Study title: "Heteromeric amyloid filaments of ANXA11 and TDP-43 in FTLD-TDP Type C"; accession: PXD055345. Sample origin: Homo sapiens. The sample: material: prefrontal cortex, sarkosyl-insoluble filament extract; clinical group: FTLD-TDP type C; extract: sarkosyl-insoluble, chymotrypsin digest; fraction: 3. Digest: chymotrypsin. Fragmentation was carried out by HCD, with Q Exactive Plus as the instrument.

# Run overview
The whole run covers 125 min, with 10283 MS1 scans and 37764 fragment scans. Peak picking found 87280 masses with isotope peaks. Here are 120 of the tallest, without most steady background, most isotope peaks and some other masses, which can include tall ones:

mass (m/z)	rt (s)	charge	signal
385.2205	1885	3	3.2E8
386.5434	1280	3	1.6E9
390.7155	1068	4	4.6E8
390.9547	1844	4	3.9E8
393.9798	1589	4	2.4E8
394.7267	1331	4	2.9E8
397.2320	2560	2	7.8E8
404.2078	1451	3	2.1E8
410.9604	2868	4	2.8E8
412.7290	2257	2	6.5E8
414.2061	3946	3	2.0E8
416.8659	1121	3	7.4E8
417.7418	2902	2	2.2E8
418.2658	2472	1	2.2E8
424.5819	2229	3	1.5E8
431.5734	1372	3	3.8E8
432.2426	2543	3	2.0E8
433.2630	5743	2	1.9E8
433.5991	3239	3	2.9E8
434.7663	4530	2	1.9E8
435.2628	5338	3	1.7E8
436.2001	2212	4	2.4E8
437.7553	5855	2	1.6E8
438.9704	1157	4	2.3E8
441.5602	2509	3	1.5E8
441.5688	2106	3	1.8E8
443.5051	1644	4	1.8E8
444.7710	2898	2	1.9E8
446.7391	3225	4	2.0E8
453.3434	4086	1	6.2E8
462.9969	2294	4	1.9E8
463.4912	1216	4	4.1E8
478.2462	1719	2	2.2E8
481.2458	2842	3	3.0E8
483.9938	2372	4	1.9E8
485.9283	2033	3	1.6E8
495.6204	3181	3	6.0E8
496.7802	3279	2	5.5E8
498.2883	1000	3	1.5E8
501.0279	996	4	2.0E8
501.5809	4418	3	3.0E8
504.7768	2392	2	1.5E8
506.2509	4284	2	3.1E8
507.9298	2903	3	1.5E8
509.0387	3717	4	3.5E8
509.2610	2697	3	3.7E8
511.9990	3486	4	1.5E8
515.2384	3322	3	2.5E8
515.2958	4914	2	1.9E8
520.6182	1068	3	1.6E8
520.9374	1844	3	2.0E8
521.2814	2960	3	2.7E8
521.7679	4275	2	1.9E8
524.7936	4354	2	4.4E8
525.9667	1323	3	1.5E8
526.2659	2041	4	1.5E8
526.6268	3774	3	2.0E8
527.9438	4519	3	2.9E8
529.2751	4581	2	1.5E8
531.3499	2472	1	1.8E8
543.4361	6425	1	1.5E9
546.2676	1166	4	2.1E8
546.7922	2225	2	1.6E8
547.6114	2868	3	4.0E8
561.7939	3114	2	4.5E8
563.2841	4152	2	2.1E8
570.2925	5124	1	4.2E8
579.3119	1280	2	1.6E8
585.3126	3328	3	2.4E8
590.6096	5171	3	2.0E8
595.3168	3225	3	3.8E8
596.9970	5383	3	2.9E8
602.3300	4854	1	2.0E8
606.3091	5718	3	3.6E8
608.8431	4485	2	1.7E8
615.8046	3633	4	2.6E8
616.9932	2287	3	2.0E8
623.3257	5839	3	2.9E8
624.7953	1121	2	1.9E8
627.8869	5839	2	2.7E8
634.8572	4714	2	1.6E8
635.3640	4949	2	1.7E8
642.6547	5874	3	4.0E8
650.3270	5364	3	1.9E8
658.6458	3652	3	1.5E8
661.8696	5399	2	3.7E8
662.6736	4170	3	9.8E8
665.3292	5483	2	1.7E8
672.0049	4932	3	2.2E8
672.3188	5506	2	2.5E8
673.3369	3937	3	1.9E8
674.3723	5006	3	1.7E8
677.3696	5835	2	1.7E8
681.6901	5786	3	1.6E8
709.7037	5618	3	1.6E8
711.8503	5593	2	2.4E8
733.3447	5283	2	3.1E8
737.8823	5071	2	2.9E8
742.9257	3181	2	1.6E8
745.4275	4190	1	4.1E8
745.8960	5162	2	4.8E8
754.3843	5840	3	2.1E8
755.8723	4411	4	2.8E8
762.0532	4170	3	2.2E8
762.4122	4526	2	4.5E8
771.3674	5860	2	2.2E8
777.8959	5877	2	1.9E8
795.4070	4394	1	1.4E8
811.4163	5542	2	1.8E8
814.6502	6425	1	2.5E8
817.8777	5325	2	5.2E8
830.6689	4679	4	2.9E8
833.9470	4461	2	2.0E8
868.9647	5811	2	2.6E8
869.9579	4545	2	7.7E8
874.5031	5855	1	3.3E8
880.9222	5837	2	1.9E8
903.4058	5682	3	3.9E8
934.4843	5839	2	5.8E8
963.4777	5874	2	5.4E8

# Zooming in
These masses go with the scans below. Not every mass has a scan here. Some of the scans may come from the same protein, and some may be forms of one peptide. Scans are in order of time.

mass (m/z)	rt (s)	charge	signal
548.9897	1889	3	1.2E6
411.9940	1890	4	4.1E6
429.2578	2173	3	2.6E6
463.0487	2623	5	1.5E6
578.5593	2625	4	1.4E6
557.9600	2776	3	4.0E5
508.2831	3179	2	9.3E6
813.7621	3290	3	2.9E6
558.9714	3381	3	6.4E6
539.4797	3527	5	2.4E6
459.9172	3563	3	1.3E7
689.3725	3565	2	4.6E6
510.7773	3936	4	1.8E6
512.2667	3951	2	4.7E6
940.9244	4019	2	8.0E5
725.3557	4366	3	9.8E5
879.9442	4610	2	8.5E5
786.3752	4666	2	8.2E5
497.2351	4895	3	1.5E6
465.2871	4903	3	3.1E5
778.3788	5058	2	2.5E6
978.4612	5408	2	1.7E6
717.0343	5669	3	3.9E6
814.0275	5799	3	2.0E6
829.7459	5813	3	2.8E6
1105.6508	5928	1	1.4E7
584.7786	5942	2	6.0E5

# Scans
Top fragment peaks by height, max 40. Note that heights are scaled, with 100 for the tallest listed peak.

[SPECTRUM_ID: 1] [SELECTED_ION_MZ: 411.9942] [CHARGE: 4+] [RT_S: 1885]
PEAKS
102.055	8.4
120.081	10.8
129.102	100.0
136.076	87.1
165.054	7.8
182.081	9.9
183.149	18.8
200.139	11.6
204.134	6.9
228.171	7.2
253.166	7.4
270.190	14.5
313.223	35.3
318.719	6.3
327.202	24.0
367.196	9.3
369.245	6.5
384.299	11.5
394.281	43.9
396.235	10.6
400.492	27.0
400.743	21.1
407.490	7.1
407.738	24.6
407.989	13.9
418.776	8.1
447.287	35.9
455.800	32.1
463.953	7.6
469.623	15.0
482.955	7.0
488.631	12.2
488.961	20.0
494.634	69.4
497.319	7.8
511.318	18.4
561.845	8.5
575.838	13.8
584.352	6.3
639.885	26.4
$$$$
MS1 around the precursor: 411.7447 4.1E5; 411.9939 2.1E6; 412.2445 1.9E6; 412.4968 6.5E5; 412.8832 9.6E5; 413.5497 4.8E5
Sequence: IRIPRTVGQEKKGY (99%)
From: Glutamine synthetase (GLUL, P15104)
Ion assignments:
ion	m/z
y1 +Y	182.081
y3 +KG	367.196
b2 +IR	270.190
b5^2 +IPR	318.719
b6^2 +T	369.245
b7^2 +V	418.776
b8^2 +G	447.287
b9^2 +Q	511.318
b10^2 +E	575.838
b11^2 +K	639.885
b12^3 +K	469.623
b13^3 +G	488.631
b2-NH3	253.166
precursor-H2O^4	407.490
precursor-NH3^4	407.738
Imm-E	102.055
Imm-Y	136.076
precursor-NH3^4 M+1	407.989
b13^3 M+1	488.961

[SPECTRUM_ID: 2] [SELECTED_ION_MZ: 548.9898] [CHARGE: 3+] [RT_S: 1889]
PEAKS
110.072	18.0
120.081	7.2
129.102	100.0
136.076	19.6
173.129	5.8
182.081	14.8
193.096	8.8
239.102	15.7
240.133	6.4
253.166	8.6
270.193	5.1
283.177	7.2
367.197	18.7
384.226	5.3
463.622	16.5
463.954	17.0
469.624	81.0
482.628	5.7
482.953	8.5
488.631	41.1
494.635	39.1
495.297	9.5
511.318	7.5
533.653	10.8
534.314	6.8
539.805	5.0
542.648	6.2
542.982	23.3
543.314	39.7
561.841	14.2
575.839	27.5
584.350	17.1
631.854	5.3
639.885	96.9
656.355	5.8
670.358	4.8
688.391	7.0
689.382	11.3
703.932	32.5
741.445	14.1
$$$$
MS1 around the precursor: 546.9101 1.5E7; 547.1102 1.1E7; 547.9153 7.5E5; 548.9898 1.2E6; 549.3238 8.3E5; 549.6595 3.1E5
Same neutral mass as scan 1, at another charge and at about the same time. Shared peaks include that scan's b2, b9^2, b10^2, b11^2, y1 and y3.
Sequence: IRIPRTVGQEKKGY (99%)
From: Glutamine synthetase (GLUL, P15104)
Ion assignments:
ion	m/z
y1 +Y	182.081
y2 +G	239.102
y3 +K	367.197
y4 +K	495.297
y11^2	631.854
y12^2 +I	688.391
b2 +IR	270.193
b9^2	511.318
b10^2 +E	575.839
b11^2 +K	639.885
b12^2 +K	703.932
b2-NH3	253.166
precursor-H2O^3	542.982
precursor-NH3^3	543.314
Imm-Y	136.076

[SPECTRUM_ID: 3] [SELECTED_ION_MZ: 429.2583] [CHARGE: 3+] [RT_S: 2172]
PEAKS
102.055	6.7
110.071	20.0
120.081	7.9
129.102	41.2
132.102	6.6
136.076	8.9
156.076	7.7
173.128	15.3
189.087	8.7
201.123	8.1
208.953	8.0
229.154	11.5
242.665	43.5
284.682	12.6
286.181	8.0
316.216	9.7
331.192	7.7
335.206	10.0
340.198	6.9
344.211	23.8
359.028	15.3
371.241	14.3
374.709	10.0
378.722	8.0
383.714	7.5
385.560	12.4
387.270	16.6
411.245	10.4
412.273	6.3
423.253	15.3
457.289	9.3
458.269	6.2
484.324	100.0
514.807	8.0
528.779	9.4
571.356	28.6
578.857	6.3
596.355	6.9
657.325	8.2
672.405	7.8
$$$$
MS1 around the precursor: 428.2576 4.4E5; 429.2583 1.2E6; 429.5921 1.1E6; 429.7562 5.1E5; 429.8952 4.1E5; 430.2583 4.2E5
Sequence: EKRLSTSPVRL (99%)
From: Band 4.1-like protein 3 (EPB41L3, Q9Y2J2)
Ion assignments:
ion	m/z
y1 +L	132.102
y3 +VR	387.270
y4 +P	484.324
y4^2	242.665
y5 +S	571.356
y5^2	286.181
y6 +T	672.405
y10^2	578.857
b5-H2O	596.355
a1	102.055
precursor-H2O^3	423.253
internal LS-CO	173.128
internal ST	189.087
internal LS	201.123
internal RLST	458.269

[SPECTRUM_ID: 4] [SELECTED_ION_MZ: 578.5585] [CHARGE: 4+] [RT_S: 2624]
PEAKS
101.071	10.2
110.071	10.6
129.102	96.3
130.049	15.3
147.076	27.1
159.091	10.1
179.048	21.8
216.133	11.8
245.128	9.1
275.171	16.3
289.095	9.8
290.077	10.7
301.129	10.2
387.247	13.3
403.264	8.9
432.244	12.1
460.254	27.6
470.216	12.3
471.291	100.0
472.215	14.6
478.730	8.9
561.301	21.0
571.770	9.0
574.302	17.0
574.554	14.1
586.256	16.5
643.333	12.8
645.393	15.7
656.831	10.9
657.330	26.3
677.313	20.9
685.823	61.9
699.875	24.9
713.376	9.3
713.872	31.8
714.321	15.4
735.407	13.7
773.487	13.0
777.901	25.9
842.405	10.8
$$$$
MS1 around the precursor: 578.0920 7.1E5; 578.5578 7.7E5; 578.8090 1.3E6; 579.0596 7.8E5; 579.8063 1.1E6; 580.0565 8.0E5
Sequence: RDAENQKNWLDPAKEIKKQ (99%)
From: Band 4.1-like protein 3 (EPB41L3, Q9Y2J2)
Ion assignments:
ion	m/z
y1 +Q	147.076
y2 +K	275.171
y3 +K	403.264
y5 +EI	645.393
y6 +K	773.487
y6^2	387.247
y8^2 +PA	471.291
y12^2	735.407
b4	472.215
b5 +N	586.256
b6 +Q	714.321
b7 +K	842.405
b8^2 +N	478.730
b9^2 +W	571.770
b11^2 +LD	685.823
y1-NH3	130.049
b8-NH3^2	470.216
b11-NH3^2	677.313
precursor-NH3^4	574.302
internal NW	301.129
Imm-Q	101.071
Imm-W	159.091
precursor-NH3^4 M+1	574.554

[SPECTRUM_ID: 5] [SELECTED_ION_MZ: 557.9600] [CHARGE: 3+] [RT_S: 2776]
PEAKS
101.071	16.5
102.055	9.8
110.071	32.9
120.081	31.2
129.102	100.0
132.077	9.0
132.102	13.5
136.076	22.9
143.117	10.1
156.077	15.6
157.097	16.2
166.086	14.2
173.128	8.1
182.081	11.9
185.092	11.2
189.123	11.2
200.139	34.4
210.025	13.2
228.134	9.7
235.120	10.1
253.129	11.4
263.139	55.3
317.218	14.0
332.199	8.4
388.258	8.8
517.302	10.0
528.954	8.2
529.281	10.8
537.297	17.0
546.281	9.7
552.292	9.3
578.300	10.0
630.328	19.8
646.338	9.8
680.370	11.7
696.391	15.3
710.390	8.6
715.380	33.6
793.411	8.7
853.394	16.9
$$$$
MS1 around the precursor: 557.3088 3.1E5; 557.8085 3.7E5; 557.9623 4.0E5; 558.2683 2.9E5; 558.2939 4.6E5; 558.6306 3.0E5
Sequence: SPQHKITSFEEAKGL (99%)
From: Protein phosphatase 3 catalytic subunit alpha (PPP3CA, Q08209)
Ion assignments:
ion	m/z
y1 +L	132.102
y2 +G	189.123
y3 +K	317.218
y4 +A	388.258
y5 +E	517.302
y6 +E	646.338
y7 +F	793.411
y12^2	680.370
y14^3 +PQ	528.954
b2 +SP	185.092
b5 +QHK	578.300
a2	157.097
precursor-NH3^3	552.292
Imm-Q	101.071
Imm-E	102.055
Imm-H	110.071
Imm-F	120.081

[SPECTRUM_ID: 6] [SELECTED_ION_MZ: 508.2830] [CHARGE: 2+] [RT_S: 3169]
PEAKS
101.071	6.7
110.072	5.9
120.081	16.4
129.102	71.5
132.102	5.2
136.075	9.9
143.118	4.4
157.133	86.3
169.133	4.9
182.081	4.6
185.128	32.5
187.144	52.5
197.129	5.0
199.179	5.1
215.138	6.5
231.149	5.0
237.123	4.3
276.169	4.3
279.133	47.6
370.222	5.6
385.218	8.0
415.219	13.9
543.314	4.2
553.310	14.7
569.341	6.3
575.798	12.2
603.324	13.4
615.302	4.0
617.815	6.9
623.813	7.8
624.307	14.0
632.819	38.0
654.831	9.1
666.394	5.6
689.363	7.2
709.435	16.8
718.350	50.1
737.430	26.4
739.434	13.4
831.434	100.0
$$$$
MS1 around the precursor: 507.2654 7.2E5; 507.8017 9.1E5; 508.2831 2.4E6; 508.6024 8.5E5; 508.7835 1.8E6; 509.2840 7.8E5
Sequence: ALIDRPAPY (99%)
From: Band 4.1-like protein 3 (EPB41L3, Q9Y2J2)
Ion assignments:
ion	m/z
y1 +Y	182.081
y2 +P	279.133
y5 +RPA	603.324
y6 +D	718.350
y7 +I	831.434
b2 +AL	185.128
b5 +IDR	569.341
b6 +P	666.394
b7 +A	737.430
b5-H2O^2	276.169
a2	157.133
a7	709.435
internal IDR	385.218
Imm-Y	136.075

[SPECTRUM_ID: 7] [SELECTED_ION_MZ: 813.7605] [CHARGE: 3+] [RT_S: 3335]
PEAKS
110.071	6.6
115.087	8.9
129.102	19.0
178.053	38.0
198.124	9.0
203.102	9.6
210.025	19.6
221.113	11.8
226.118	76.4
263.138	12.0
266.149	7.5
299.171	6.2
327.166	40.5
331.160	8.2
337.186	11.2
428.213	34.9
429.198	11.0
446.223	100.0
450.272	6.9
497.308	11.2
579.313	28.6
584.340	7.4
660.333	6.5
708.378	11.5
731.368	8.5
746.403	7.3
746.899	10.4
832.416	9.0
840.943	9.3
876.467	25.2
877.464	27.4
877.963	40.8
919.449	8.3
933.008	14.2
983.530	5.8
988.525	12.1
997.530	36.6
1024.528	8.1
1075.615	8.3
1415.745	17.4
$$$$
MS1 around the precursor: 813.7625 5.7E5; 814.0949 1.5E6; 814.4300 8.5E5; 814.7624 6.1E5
Sequence: unknown

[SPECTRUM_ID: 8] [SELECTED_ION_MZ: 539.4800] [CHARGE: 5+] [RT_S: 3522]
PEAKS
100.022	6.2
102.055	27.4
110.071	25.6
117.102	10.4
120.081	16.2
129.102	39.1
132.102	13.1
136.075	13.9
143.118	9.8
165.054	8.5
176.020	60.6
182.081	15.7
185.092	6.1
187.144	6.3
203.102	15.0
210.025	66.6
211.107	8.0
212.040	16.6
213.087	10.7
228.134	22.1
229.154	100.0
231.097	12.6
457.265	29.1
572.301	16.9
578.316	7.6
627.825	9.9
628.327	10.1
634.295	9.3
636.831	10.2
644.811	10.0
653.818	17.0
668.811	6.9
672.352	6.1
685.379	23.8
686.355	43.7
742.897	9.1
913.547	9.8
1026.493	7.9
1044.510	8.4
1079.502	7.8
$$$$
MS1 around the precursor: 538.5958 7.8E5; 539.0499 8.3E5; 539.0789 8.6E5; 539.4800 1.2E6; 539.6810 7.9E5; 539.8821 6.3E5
Sequence: VQKMETKTESSGIETEPTVHHLPL with an M+2 precursor (90%)
From: Band 4.1-like protein 3 (EPB41L3, Q9Y2J2)
Ion assignments:
ion	m/z
y1 +L	132.102
y2 +P	229.154
y8^2	457.265
y11^2 +ETE	636.831
b2 +VQ	228.134
b12^2	653.818
y11-H2O^2	627.825
b2-NH3	211.107
b12-H2O^2	644.811
internal PTVHHL	685.379
Imm-E	102.055
Imm-H	110.071
y11-H2O^2 M+1	628.327

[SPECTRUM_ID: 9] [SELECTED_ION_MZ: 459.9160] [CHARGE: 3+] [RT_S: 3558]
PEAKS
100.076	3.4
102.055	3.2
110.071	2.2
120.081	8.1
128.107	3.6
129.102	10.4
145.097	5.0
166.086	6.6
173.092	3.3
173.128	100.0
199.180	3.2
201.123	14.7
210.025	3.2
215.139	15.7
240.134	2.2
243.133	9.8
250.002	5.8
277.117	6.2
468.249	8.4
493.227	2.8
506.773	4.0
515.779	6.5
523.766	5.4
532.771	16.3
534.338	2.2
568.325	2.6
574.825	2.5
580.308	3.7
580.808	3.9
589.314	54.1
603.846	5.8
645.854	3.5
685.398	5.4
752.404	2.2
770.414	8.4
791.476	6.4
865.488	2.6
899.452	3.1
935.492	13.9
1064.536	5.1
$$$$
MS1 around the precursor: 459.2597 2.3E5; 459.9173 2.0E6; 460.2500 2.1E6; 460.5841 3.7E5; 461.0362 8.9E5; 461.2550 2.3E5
Sequence: SLLESARKPTEF (99%)
From: Band 4.1-like protein 3 (EPB41L3, Q9Y2J2)
Ion assignments:
ion	m/z
y1 +F	166.086
y4 +PTE	493.227
y8	935.492
y8^2	468.249
y9 +E	1064.536
y9^2	532.771
y10^2 +L	589.314
y11^2 +L	645.854
b2 +SL	201.123
y2-H2O	277.117
y9-H2O^2	523.766
y10-H2O^2	580.308
a2	173.128
internal LE-CO	215.139
internal LE	243.133
Imm-E	102.055
Imm-F	120.081
y10-H2O^2 M+1	580.808

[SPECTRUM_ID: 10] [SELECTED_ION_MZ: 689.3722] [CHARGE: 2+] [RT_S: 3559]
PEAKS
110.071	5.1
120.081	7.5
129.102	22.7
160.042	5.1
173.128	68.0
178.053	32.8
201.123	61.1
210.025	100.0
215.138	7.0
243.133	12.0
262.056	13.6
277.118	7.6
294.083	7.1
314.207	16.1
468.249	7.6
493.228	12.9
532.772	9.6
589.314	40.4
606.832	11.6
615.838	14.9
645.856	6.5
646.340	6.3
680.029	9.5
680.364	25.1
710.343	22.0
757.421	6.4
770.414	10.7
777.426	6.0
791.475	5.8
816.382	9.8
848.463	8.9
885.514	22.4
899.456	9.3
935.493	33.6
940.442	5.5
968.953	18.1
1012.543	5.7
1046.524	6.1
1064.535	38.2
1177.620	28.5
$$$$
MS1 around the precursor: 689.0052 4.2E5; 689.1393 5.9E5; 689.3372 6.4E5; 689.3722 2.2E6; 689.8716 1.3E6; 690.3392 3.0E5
Same neutral mass as scan 9, at another charge and at about the same time. The peaks in common include scan 9's b2, y4, y8, y8^2, y9, y9^2, y10^2 and y11^2.
Sequence: SLLESARKPTEF (99%)
From: Band 4.1-like protein 3 (EPB41L3, Q9Y2J2)
Ion assignments:
ion	m/z
y4	493.228
y6 +RK	777.426
y7 +A	848.463
y8 +S	935.493
y8^2	468.249
y9 +E	1064.535
y9^2	532.772
y10 +L	1177.620
y10^2	589.314
y11^2 +L	645.856
b2 +SL	201.123
b3 +L	314.207
b7	757.421
b8 +K	885.514
b11^2 +PTE	606.832
y2-H2O	277.118
y9-H2O	1046.524
a2	173.128
precursor-H2O^2	680.364
internal LE-CO	215.138
internal LE	243.133
Imm-F	120.081

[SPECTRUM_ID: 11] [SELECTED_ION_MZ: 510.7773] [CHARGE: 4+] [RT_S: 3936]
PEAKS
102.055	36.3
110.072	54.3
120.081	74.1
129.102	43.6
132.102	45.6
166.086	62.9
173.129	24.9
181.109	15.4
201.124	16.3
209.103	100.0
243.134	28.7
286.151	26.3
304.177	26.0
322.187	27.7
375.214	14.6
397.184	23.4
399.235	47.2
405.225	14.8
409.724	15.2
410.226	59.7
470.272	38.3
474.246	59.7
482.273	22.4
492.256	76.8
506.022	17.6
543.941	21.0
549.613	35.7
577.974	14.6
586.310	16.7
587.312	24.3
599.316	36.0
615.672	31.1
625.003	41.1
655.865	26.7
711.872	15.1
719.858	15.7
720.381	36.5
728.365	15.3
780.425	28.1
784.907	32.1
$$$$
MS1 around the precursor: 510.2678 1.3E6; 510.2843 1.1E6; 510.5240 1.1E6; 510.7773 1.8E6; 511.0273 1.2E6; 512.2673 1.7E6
Sequence: RFAPNHTKELEDKVIEL with an M+1 precursor (90%)
From: Band 4.1-like protein 3 (EPB41L3, Q9Y2J2)
Ion assignments:
ion	m/z
y1 +L	132.102
b2 +RF	304.177
b3 +A	375.214
b5 +PN	586.310
b12^2	719.858
y2-H2O	243.134
precursor-H2O^4	506.022
Imm-E	102.055
Imm-H	110.072
Imm-F	120.081
b5 M+1	587.312

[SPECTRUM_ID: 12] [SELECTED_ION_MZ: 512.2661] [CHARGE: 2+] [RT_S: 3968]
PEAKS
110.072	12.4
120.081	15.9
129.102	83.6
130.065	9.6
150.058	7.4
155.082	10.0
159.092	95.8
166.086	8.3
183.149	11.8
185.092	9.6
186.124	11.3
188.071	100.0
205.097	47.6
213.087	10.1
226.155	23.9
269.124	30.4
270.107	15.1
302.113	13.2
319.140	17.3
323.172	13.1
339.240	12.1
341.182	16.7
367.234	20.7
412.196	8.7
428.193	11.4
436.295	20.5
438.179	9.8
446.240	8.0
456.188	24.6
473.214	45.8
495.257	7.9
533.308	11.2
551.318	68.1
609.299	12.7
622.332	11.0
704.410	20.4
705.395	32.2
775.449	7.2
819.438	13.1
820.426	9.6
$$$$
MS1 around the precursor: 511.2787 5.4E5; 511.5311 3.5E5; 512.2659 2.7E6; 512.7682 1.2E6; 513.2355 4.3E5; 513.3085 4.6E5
Sequence: DPKPIPGNW (99%)
From: Glutamine synthetase (GLUL, P15104)
Ion assignments:
ion	m/z
y1 +W	205.097
y2 +N	319.140
y4 +PG	473.214
b2 +DP	213.087
b3 +K	341.182
b5 +PI	551.318
b7 +PG	705.395
b8 +N	819.438
y2-NH3	302.113
y4-NH3	456.188
y8-NH3^2	446.240
b3-H2O	323.172
b5-H2O	533.308
a2	185.092
internal PG	155.082
internal PK	226.155
internal PGN	269.124
internal KPI	339.240
internal PKPI	436.295
Imm-W	159.092

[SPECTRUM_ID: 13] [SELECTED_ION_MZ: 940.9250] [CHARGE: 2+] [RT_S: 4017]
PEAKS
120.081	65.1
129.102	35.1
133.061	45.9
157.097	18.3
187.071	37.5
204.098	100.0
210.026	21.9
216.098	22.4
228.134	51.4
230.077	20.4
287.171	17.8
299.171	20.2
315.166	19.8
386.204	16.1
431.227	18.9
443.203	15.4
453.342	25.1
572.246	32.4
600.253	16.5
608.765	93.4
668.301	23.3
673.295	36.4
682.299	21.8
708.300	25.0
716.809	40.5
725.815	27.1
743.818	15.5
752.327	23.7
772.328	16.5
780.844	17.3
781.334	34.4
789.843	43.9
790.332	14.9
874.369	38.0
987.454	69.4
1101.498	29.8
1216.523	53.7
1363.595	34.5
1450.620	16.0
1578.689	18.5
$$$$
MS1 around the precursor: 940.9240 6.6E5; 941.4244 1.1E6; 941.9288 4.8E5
Sequence: TGFHETSNINDFSAGVAN (99%)
From: Glutamine synthetase (GLUL, P15104)
Ion assignments:
ion	m/z
y1 +N	133.061
y2 +A	204.098
y5 +AGV	431.227
b4	443.203
b5 +E	572.246
b6 +T	673.295
b8 +SN	874.369
b9 +I	987.454
b10 +N	1101.498
b11 +D	1216.523
b11^2	608.765
b12 +F	1363.595
b12^2	682.299
b13 +S	1450.620
b13^2	725.815
b15 +AG	1578.689
b15^2	789.843
y2-NH3	187.071
b11-NH3^2	600.253
b13-H2O^2	716.809
b14-H2O^2	752.327
b15-H2O^2	780.844
b15-NH3^2	781.334
internal GV-CO	129.102
internal GV	157.097
internal SAG	216.098
internal NI	228.134
internal ND	230.077
internal AGVA	299.171
internal SNI	315.166
Imm-F	120.081

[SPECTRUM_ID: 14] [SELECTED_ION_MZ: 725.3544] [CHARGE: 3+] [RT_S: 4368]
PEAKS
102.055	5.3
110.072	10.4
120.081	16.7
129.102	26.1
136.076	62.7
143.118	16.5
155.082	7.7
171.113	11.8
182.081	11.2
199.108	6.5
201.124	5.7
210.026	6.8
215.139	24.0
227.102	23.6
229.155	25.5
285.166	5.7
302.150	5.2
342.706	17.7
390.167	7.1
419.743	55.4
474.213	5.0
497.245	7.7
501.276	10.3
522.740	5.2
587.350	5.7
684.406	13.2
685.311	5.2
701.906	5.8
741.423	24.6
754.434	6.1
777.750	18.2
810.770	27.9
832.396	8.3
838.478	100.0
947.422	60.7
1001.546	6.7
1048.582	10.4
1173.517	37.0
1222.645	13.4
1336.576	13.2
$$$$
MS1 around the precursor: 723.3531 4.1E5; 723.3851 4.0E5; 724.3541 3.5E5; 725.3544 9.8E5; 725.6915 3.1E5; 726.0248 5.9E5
Sequence: RQPDSTFDPEYPGPPRTTL (99%)
From: 1-phosphatidylinositol 4,5-bisphosphate phosphodiesterase delta-3 (PLCD3, Q8N3E9)
Ion assignments:
ion	m/z
y5	587.350
y6 +P	684.406
y6^2	342.706
y7 +G	741.423
y8 +P	838.478
y8^2	419.743
y9 +Y	1001.546
y9^2	501.276
b2 +RQ	285.166
b4 +PD	497.245
b7 +STF	832.396
b8 +D	947.422
b8^2	474.213
b9^2 +P	522.740
b10 +E	1173.517
b11 +Y	1336.576
y2-H2O	215.139
internal PG	155.082
internal PE-CO	199.108
internal PE	227.102
internal PEY	390.167
Imm-E	102.055
Imm-F	120.081
Imm-Y	136.076

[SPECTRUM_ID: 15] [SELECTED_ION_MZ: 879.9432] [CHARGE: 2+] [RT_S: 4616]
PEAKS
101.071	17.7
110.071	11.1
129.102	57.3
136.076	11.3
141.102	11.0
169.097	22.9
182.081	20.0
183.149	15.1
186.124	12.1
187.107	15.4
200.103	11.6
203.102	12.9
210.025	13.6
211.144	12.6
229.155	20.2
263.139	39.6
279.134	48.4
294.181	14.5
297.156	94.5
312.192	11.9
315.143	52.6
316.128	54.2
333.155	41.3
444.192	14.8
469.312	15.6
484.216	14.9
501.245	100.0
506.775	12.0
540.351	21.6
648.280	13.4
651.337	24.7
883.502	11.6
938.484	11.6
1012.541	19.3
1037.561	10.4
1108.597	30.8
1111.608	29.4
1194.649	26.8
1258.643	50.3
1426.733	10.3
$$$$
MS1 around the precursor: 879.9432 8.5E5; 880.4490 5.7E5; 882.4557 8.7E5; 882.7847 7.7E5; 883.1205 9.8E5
Sequence: AGVKIAGTNAEVM[Oxidation]PAQW (90%)
From: Glutamine synthetase (GLUL, P15104)
Ion assignments:
ion	m/z
y2 +QW	333.155
y4 +PA	501.245
y5 +M[Oxidation]	648.280
b5	469.312
b6 +A	540.351
b10	883.502
b11 +E	1012.541
b11^2	506.775
b12 +V	1111.608
b13 +M[Oxidation]	1258.643
b15 +PA	1426.733
y2-H2O	315.143
y2-NH3	316.128
y4-NH3	484.216
b13-CH4SO	1194.649
a2	101.071
internal PAQ	297.156
internal M[Oxidation]PAQ	444.192

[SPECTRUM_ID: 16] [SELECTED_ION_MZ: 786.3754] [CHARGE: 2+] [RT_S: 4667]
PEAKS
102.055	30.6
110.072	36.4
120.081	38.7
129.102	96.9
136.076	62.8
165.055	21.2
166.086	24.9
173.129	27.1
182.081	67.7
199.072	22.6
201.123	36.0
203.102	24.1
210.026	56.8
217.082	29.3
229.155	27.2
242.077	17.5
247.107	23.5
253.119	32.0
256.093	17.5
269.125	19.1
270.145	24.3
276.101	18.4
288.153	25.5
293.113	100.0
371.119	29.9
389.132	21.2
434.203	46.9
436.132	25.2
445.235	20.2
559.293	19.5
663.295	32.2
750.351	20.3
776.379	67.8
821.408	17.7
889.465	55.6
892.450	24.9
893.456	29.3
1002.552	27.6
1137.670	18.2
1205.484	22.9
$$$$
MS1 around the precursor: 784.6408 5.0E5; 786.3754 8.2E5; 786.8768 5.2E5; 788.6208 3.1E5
Sequence: M[Oxidation]QC[Carbamidomethyl]KVILLDGSEY (99%)
From: Band 4.1-like protein 3 (EPB41L3, Q9Y2J2)
Ion assignments:
ion	m/z
y1 +Y	182.081
b2 +M[Oxidation]Q	276.101
b3 +C[Carbamidomethyl]	436.132
b5 +KV	663.295
b6 +I	776.379
b7 +L	889.465
b7^2	445.235
b8 +L	1002.552
b9^2 +D	559.293
y2-H2O	293.113
internal DGSE	389.132
Imm-E	102.055
Imm-Y	136.076

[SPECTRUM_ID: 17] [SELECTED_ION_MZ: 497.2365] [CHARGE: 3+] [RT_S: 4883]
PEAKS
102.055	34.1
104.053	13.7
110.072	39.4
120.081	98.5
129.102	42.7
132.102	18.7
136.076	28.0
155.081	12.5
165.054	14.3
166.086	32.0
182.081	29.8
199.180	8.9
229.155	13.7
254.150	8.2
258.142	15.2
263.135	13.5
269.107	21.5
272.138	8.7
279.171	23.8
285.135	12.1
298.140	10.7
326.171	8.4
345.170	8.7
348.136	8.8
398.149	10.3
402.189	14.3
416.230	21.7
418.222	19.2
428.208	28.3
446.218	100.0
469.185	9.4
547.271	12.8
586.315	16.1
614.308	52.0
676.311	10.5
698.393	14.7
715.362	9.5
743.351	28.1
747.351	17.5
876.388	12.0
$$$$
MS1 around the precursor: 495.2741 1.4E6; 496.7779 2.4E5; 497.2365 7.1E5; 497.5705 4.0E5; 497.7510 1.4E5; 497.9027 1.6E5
Sequence: RGMTPAEAEMHFL (99%)
From: Band 4.1-like protein 3 (EPB41L3, Q9Y2J2)
Ion assignments:
ion	m/z
y1 +L	132.102
y2 +F	279.171
y3 +H	416.230
y4 +M	547.271
y5 +E	676.311
y6 +A	747.351
y7 +E	876.388
b3 +RGM	345.170
b4 +T	446.218
b5^2 +P	272.138
b6 +A	614.308
b7 +E	743.351
b4-H2O	428.208
b5-H2O^2	263.135
a4	418.222
a6	586.315
internal MH	269.107
internal HF	285.135
internal PAE	298.140
internal EMH	398.149
internal AEMH	469.185
Imm-E	102.055
Imm-M	104.053
Imm-H	110.072
Imm-F	120.081

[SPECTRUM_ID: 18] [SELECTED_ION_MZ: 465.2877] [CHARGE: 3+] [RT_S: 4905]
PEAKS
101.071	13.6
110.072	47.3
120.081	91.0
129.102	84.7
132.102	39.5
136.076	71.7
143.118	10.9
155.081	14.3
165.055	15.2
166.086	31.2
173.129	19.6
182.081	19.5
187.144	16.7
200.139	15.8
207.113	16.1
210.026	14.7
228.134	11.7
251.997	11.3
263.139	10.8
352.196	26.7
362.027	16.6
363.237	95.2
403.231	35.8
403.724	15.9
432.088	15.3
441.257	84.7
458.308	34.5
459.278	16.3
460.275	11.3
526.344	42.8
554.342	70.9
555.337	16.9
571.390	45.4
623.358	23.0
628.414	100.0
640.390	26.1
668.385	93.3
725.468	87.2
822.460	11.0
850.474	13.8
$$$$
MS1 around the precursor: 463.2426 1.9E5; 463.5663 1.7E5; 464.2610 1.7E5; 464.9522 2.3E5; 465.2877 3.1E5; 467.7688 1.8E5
Sequence: RLGGGLNPGLVRAL with an M+1 precursor (99%)
From: WD repeat-containing protein 81 (WDR81, Q562E7)
Ion assignments:
ion	m/z
y1 +L	132.102
y4 +VRA	458.308
y5 +L	571.390
y6 +G	628.414
y7 +P	725.468
y7^2	363.237
b5	441.257
b6 +L	554.342
b7 +N	668.385
b9 +PG	822.460
a6	526.344
a7	640.390
precursor-NH3^3	459.278
internal PG	155.081
internal LN-CO	200.139
internal LN	228.134

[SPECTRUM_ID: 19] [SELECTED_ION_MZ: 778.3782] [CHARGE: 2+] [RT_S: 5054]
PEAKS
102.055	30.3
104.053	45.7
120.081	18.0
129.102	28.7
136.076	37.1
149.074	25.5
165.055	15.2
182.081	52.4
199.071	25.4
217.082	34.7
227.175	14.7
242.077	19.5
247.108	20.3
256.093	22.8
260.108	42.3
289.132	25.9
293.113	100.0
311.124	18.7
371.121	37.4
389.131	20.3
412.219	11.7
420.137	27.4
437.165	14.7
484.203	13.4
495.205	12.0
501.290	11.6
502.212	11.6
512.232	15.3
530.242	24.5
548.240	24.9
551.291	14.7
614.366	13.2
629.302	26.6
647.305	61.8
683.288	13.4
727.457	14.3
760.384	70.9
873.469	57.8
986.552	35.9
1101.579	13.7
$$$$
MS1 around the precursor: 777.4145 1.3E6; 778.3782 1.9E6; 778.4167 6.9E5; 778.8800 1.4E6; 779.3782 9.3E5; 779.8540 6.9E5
Against scan 16, the neutral mass is about 15.99 Da lighter. The peaks in common include that scan's y1. Moved by the same mass: that scan's b2 to 260.108, b3 to 420.137, b5 to 647.305, b6 to 760.384, b7 to 873.469.
Sequence: MQC[Carbamidomethyl]KVILLDGSEY (99%)
From: Band 4.1-like protein 3 (EPB41L3, Q9Y2J2)
Ion assignments:
ion	m/z
y1 +Y	182.081
y2 +E	311.124
y6	683.288
b2 +MQ	260.108
b3 +C[Carbamidomethyl]	420.137
b5 +KV	647.305
b6 +I	760.384
b7 +L	873.469
b8 +L	986.552
b9 +D	1101.579
b9^2	551.291
y2-H2O	293.113
y4-H2O	437.165
internal SE-H2O	199.071
internal SE	217.082
internal IL	227.175
internal C[Carbamidomethyl]K	289.132
internal DGSE	389.131
Imm-E	102.055
Imm-M	104.053
Imm-Y	136.076

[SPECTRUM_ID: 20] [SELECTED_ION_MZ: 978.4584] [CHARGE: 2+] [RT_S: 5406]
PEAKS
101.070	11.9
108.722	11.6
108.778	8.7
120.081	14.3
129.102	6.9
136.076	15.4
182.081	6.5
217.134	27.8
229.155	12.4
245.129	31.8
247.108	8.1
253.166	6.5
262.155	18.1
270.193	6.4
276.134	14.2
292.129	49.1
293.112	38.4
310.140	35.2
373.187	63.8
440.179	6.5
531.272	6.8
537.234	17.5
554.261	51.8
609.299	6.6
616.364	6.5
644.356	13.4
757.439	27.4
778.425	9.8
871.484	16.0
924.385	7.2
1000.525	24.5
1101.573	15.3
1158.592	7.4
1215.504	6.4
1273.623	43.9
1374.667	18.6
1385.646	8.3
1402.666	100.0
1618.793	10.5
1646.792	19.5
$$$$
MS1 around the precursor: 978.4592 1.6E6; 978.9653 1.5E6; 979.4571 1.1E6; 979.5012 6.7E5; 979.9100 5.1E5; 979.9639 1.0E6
Sequence: IRTC[Carbamidomethyl]LLNETGDEPFQY (99%)
From: Glutamine synthetase (GLUL, P15104)
Ion assignments:
ion	m/z
y1 +Y	182.081
y2 +Q	310.140
y4 +PF	554.261
b2 +IR	270.193
b4 +TC[Carbamidomethyl]	531.272
b5 +L	644.356
b6 +L	757.439
b7 +N	871.484
b8 +E	1000.525
b9 +T	1101.573
b10 +G	1158.592
b11 +D	1273.623
b12 +E	1402.666
b14 +PF	1646.792
y2-H2O	292.129
y2-NH3	293.112
y3-NH3	440.179
y4-NH3	537.234
b2-NH3	253.166
b12-NH3	1385.646
a5	616.364
a12	1374.667
a14	1618.793
internal PF-CO	217.134
internal PF	245.129
internal FQ	276.134
internal PFQ	373.187
Imm-Q	101.070
Imm-F	120.081
Imm-Y	136.076

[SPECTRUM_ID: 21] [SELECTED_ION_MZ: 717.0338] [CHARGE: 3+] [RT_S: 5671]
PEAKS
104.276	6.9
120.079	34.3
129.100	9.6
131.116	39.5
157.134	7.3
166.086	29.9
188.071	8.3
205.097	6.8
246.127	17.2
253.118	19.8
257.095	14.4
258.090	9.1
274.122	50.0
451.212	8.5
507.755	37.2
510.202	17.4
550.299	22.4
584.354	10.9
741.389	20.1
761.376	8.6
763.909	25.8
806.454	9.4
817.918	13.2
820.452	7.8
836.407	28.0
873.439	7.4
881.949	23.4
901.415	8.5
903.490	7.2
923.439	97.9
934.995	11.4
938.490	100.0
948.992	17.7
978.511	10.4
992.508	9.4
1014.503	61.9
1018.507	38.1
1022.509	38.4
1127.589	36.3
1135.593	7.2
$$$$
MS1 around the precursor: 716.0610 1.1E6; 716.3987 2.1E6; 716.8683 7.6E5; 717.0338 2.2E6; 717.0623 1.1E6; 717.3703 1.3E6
Sequence: LC[Carbamidomethyl]LQLRDDIVSGRLPC[Carbamidomethyl]SF (99%)
From: Band 4.1-like protein 3 (EPB41L3, Q9Y2J2)
Ion assignments:
ion	m/z
y1 +F	166.086
y2 +S	253.118
y4 +PC[Carbamidomethyl]	510.202
y7 +GRL	836.407
y8 +S	923.439
y9 +V	1022.509
y10 +I	1135.593
y13^2 +RDD	761.376
y14^2 +L	817.918
y15^2 +Q	881.949
y16^2 +L	938.490
y17^2 +C[Carbamidomethyl]	1018.507
b2 +LC[Carbamidomethyl]	274.122
b8	1014.503
b8^2	507.755
b9 +I	1127.589
b13^2	763.909
b14^2 +L	820.452
b16^2 +PC[Carbamidomethyl]	948.992
b17^2 +S	992.508
y15-NH3^2	873.439
a2	246.127
internal PC[Carbamidomethyl]	258.090
Imm-F	120.079

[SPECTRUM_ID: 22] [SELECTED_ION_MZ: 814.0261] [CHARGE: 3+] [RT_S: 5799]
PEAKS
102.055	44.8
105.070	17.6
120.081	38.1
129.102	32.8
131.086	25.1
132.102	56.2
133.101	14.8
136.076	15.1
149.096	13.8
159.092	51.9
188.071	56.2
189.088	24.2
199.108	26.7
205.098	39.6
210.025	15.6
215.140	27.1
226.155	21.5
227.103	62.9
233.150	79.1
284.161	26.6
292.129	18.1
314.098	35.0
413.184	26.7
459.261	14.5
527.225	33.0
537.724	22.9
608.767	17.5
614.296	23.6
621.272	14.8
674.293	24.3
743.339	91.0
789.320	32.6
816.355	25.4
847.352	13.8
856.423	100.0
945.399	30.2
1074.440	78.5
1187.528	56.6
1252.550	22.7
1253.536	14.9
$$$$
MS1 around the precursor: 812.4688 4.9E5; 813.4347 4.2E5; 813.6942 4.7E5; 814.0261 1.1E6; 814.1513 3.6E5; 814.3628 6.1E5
Sequence: DSEPKC[Carbamidomethyl]VEELPEWNFDGSSTL with an M+1 precursor (85%)
From: Glutamine synthetase (GLUL, P15104)
Ion assignments:
ion	m/z
y1 +L	132.102
y2 +T	233.150
y11	1252.550
b7	816.355
b8 +E	945.399
b9 +E	1074.440
b9^2	537.724
b10 +L	1187.528
y2-H2O	215.140
b3-H2O	314.098
internal PEW	413.184
internal PEWN	527.225
internal PKC[Carbamidomethyl]VE	614.296
internal PEWNF	674.293
internal PKC[Carbamidomethyl]VEE	743.339
internal PEWNFD	789.320
Imm-E	102.055
Imm-F	120.081
Imm-W	159.092

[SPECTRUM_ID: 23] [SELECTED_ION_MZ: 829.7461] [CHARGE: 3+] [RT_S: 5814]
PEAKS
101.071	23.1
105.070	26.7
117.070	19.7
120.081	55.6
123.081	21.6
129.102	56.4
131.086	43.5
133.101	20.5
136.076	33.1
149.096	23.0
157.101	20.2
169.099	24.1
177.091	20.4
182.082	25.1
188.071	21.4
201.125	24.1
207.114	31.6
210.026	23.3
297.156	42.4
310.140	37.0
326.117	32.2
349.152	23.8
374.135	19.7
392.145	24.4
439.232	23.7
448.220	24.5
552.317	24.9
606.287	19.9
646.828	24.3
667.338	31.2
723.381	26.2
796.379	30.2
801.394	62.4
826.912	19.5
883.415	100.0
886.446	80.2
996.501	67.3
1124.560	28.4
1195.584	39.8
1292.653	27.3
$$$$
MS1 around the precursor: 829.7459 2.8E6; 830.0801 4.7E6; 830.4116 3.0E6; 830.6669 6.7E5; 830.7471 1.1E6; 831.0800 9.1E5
Sequence: SFNVKFYPPDPAQLSEDITRY (99%)
From: Band 4.1-like protein 3 (EPB41L3, Q9Y2J2)
Ion assignments:
ion	m/z
y1 +Y	182.082
y3 +TR	439.232
y4 +I	552.317
y5 +D	667.338
y6 +E	796.379
y7 +S	883.415
y8 +L	996.501
y9 +Q	1124.560
y14^2	801.394
b3 +SFN	349.152
b4 +V	448.220
b6 +KF	723.381
b7 +Y	886.446
b10 +PPD	1195.584
b11 +P	1292.653
b11^2	646.828
a2	207.114
internal PA	169.099
internal LS	201.125
internal PAQ	297.156
internal PPD	310.140
internal PPDPAQ	606.287
Imm-Q	101.071
Imm-F	120.081
Imm-Y	136.076

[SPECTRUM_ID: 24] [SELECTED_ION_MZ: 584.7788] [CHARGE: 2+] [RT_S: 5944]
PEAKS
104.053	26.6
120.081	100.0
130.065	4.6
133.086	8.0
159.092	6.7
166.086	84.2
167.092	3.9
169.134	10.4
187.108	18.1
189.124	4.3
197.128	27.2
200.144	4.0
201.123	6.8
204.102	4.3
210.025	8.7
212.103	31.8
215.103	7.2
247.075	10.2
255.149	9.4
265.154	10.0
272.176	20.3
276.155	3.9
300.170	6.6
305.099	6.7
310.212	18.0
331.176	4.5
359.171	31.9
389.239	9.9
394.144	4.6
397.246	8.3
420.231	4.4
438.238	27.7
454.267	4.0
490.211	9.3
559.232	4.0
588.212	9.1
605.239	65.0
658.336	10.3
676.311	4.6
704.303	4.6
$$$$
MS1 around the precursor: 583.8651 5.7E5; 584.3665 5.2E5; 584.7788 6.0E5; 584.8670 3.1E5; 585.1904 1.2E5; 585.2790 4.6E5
Sequence: WLPNFMDVF (99%)
From: Protein phosphatase 3 catalytic subunit alpha (PPP3CA, Q08209) (or a close relative)
Ion assignments:
ion	m/z
y1 +F	166.086
y2 +V	265.154
b2 +WL	300.170
b5 +PNF	658.336
a2	272.176
internal DV-CO	187.108
internal PN	212.103
internal DV	215.103
internal MD	247.075
internal PNF	359.171
internal FMD	394.144
internal PNFM	490.211
internal PNFMD	605.239
internal PNFMDV	704.303
Imm-M	104.053
Imm-F	120.081
Imm-W	159.092
y1 M+1	167.092

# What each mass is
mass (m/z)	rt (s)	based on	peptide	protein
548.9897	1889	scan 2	IRIPRTVGQEKKGY	GLUL
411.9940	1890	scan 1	IRIPRTVGQEKKGY	GLUL
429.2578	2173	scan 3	EKRLSTSPVRL	EPB41L3
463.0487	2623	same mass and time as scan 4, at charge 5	RDAENQKNWLDPAKEIKKQ	EPB41L3
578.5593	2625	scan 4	RDAENQKNWLDPAKEIKKQ	EPB41L3
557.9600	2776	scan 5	SPQHKITSFEEAKGL	PPP3CA
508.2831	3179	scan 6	ALIDRPAPY	EPB41L3
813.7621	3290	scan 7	unlabelled	-
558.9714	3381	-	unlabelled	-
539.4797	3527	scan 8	VQKMETKTESSGIETEPTVHHLPL with an M+2 precursor	EPB41L3
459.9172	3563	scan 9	SLLESARKPTEF	EPB41L3
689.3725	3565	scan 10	SLLESARKPTEF	EPB41L3
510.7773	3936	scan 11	RFAPNHTKELEDKVIEL with an M+1 precursor	EPB41L3
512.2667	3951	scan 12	DPKPIPGNW	GLUL
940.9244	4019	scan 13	TGFHETSNINDFSAGVAN	GLUL
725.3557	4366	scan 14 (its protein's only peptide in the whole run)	RQPDSTFDPEYPGPPRTTL	PLCD3 (rests on one peptide)
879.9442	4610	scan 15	AGVKIAGTNAEVM[Oxidation]PAQW	GLUL
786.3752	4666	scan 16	M[Oxidation]QC[Carbamidomethyl]KVILLDGSEY	EPB41L3
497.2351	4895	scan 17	RGMTPAEAEMHFL	EPB41L3
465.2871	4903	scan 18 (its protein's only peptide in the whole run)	RLGGGLNPGLVRAL with an M+1 precursor	WDR81 (rests on one peptide)
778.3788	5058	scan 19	MQC[Carbamidomethyl]KVILLDGSEY	EPB41L3
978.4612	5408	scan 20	IRTC[Carbamidomethyl]LLNETGDEPFQY	GLUL
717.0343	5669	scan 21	LC[Carbamidomethyl]LQLRDDIVSGRLPC[Carbamidomethyl]SF	EPB41L3
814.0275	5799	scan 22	DSEPKC[Carbamidomethyl]VEELPEWNFDGSSTL with an M+1 precursor	GLUL
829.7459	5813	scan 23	SFNVKFYPPDPAQLSEDITRY	EPB41L3
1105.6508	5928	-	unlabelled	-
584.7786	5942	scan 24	WLPNFMDVF	PPP3CA (or a close relative)

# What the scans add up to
- Scans 1, 2, 12, 13, 15, 20 and 22: 6 peptides of Glutamine synthetase (GLUL, P15104). These scans cover residues 48-68, 186-202, 239-247, 301-318, 323-336 and 356-371 of its 373 residues.
- Scans 3, 4, 6, 8, 9, 10, 11, 16, 17, 19, 21 and 23: 10 peptides of Band 4.1-like protein 3 (EPB41L3, Q9Y2J2). These scans cover residues 110-122, 156-174, 183-203, 205-222, 254-270, 275-287, 421-429, 756-766, 800-811 and 823-846 of its 1087 residues.
- Scans 5 and 24: 2 peptides of Protein phosphatase 3 catalytic subunit alpha (PPP3CA, Q08209). These scans cover residues 342-350 and 462-476 of its 521 residues. 1 of the peptides could also come from a close relative.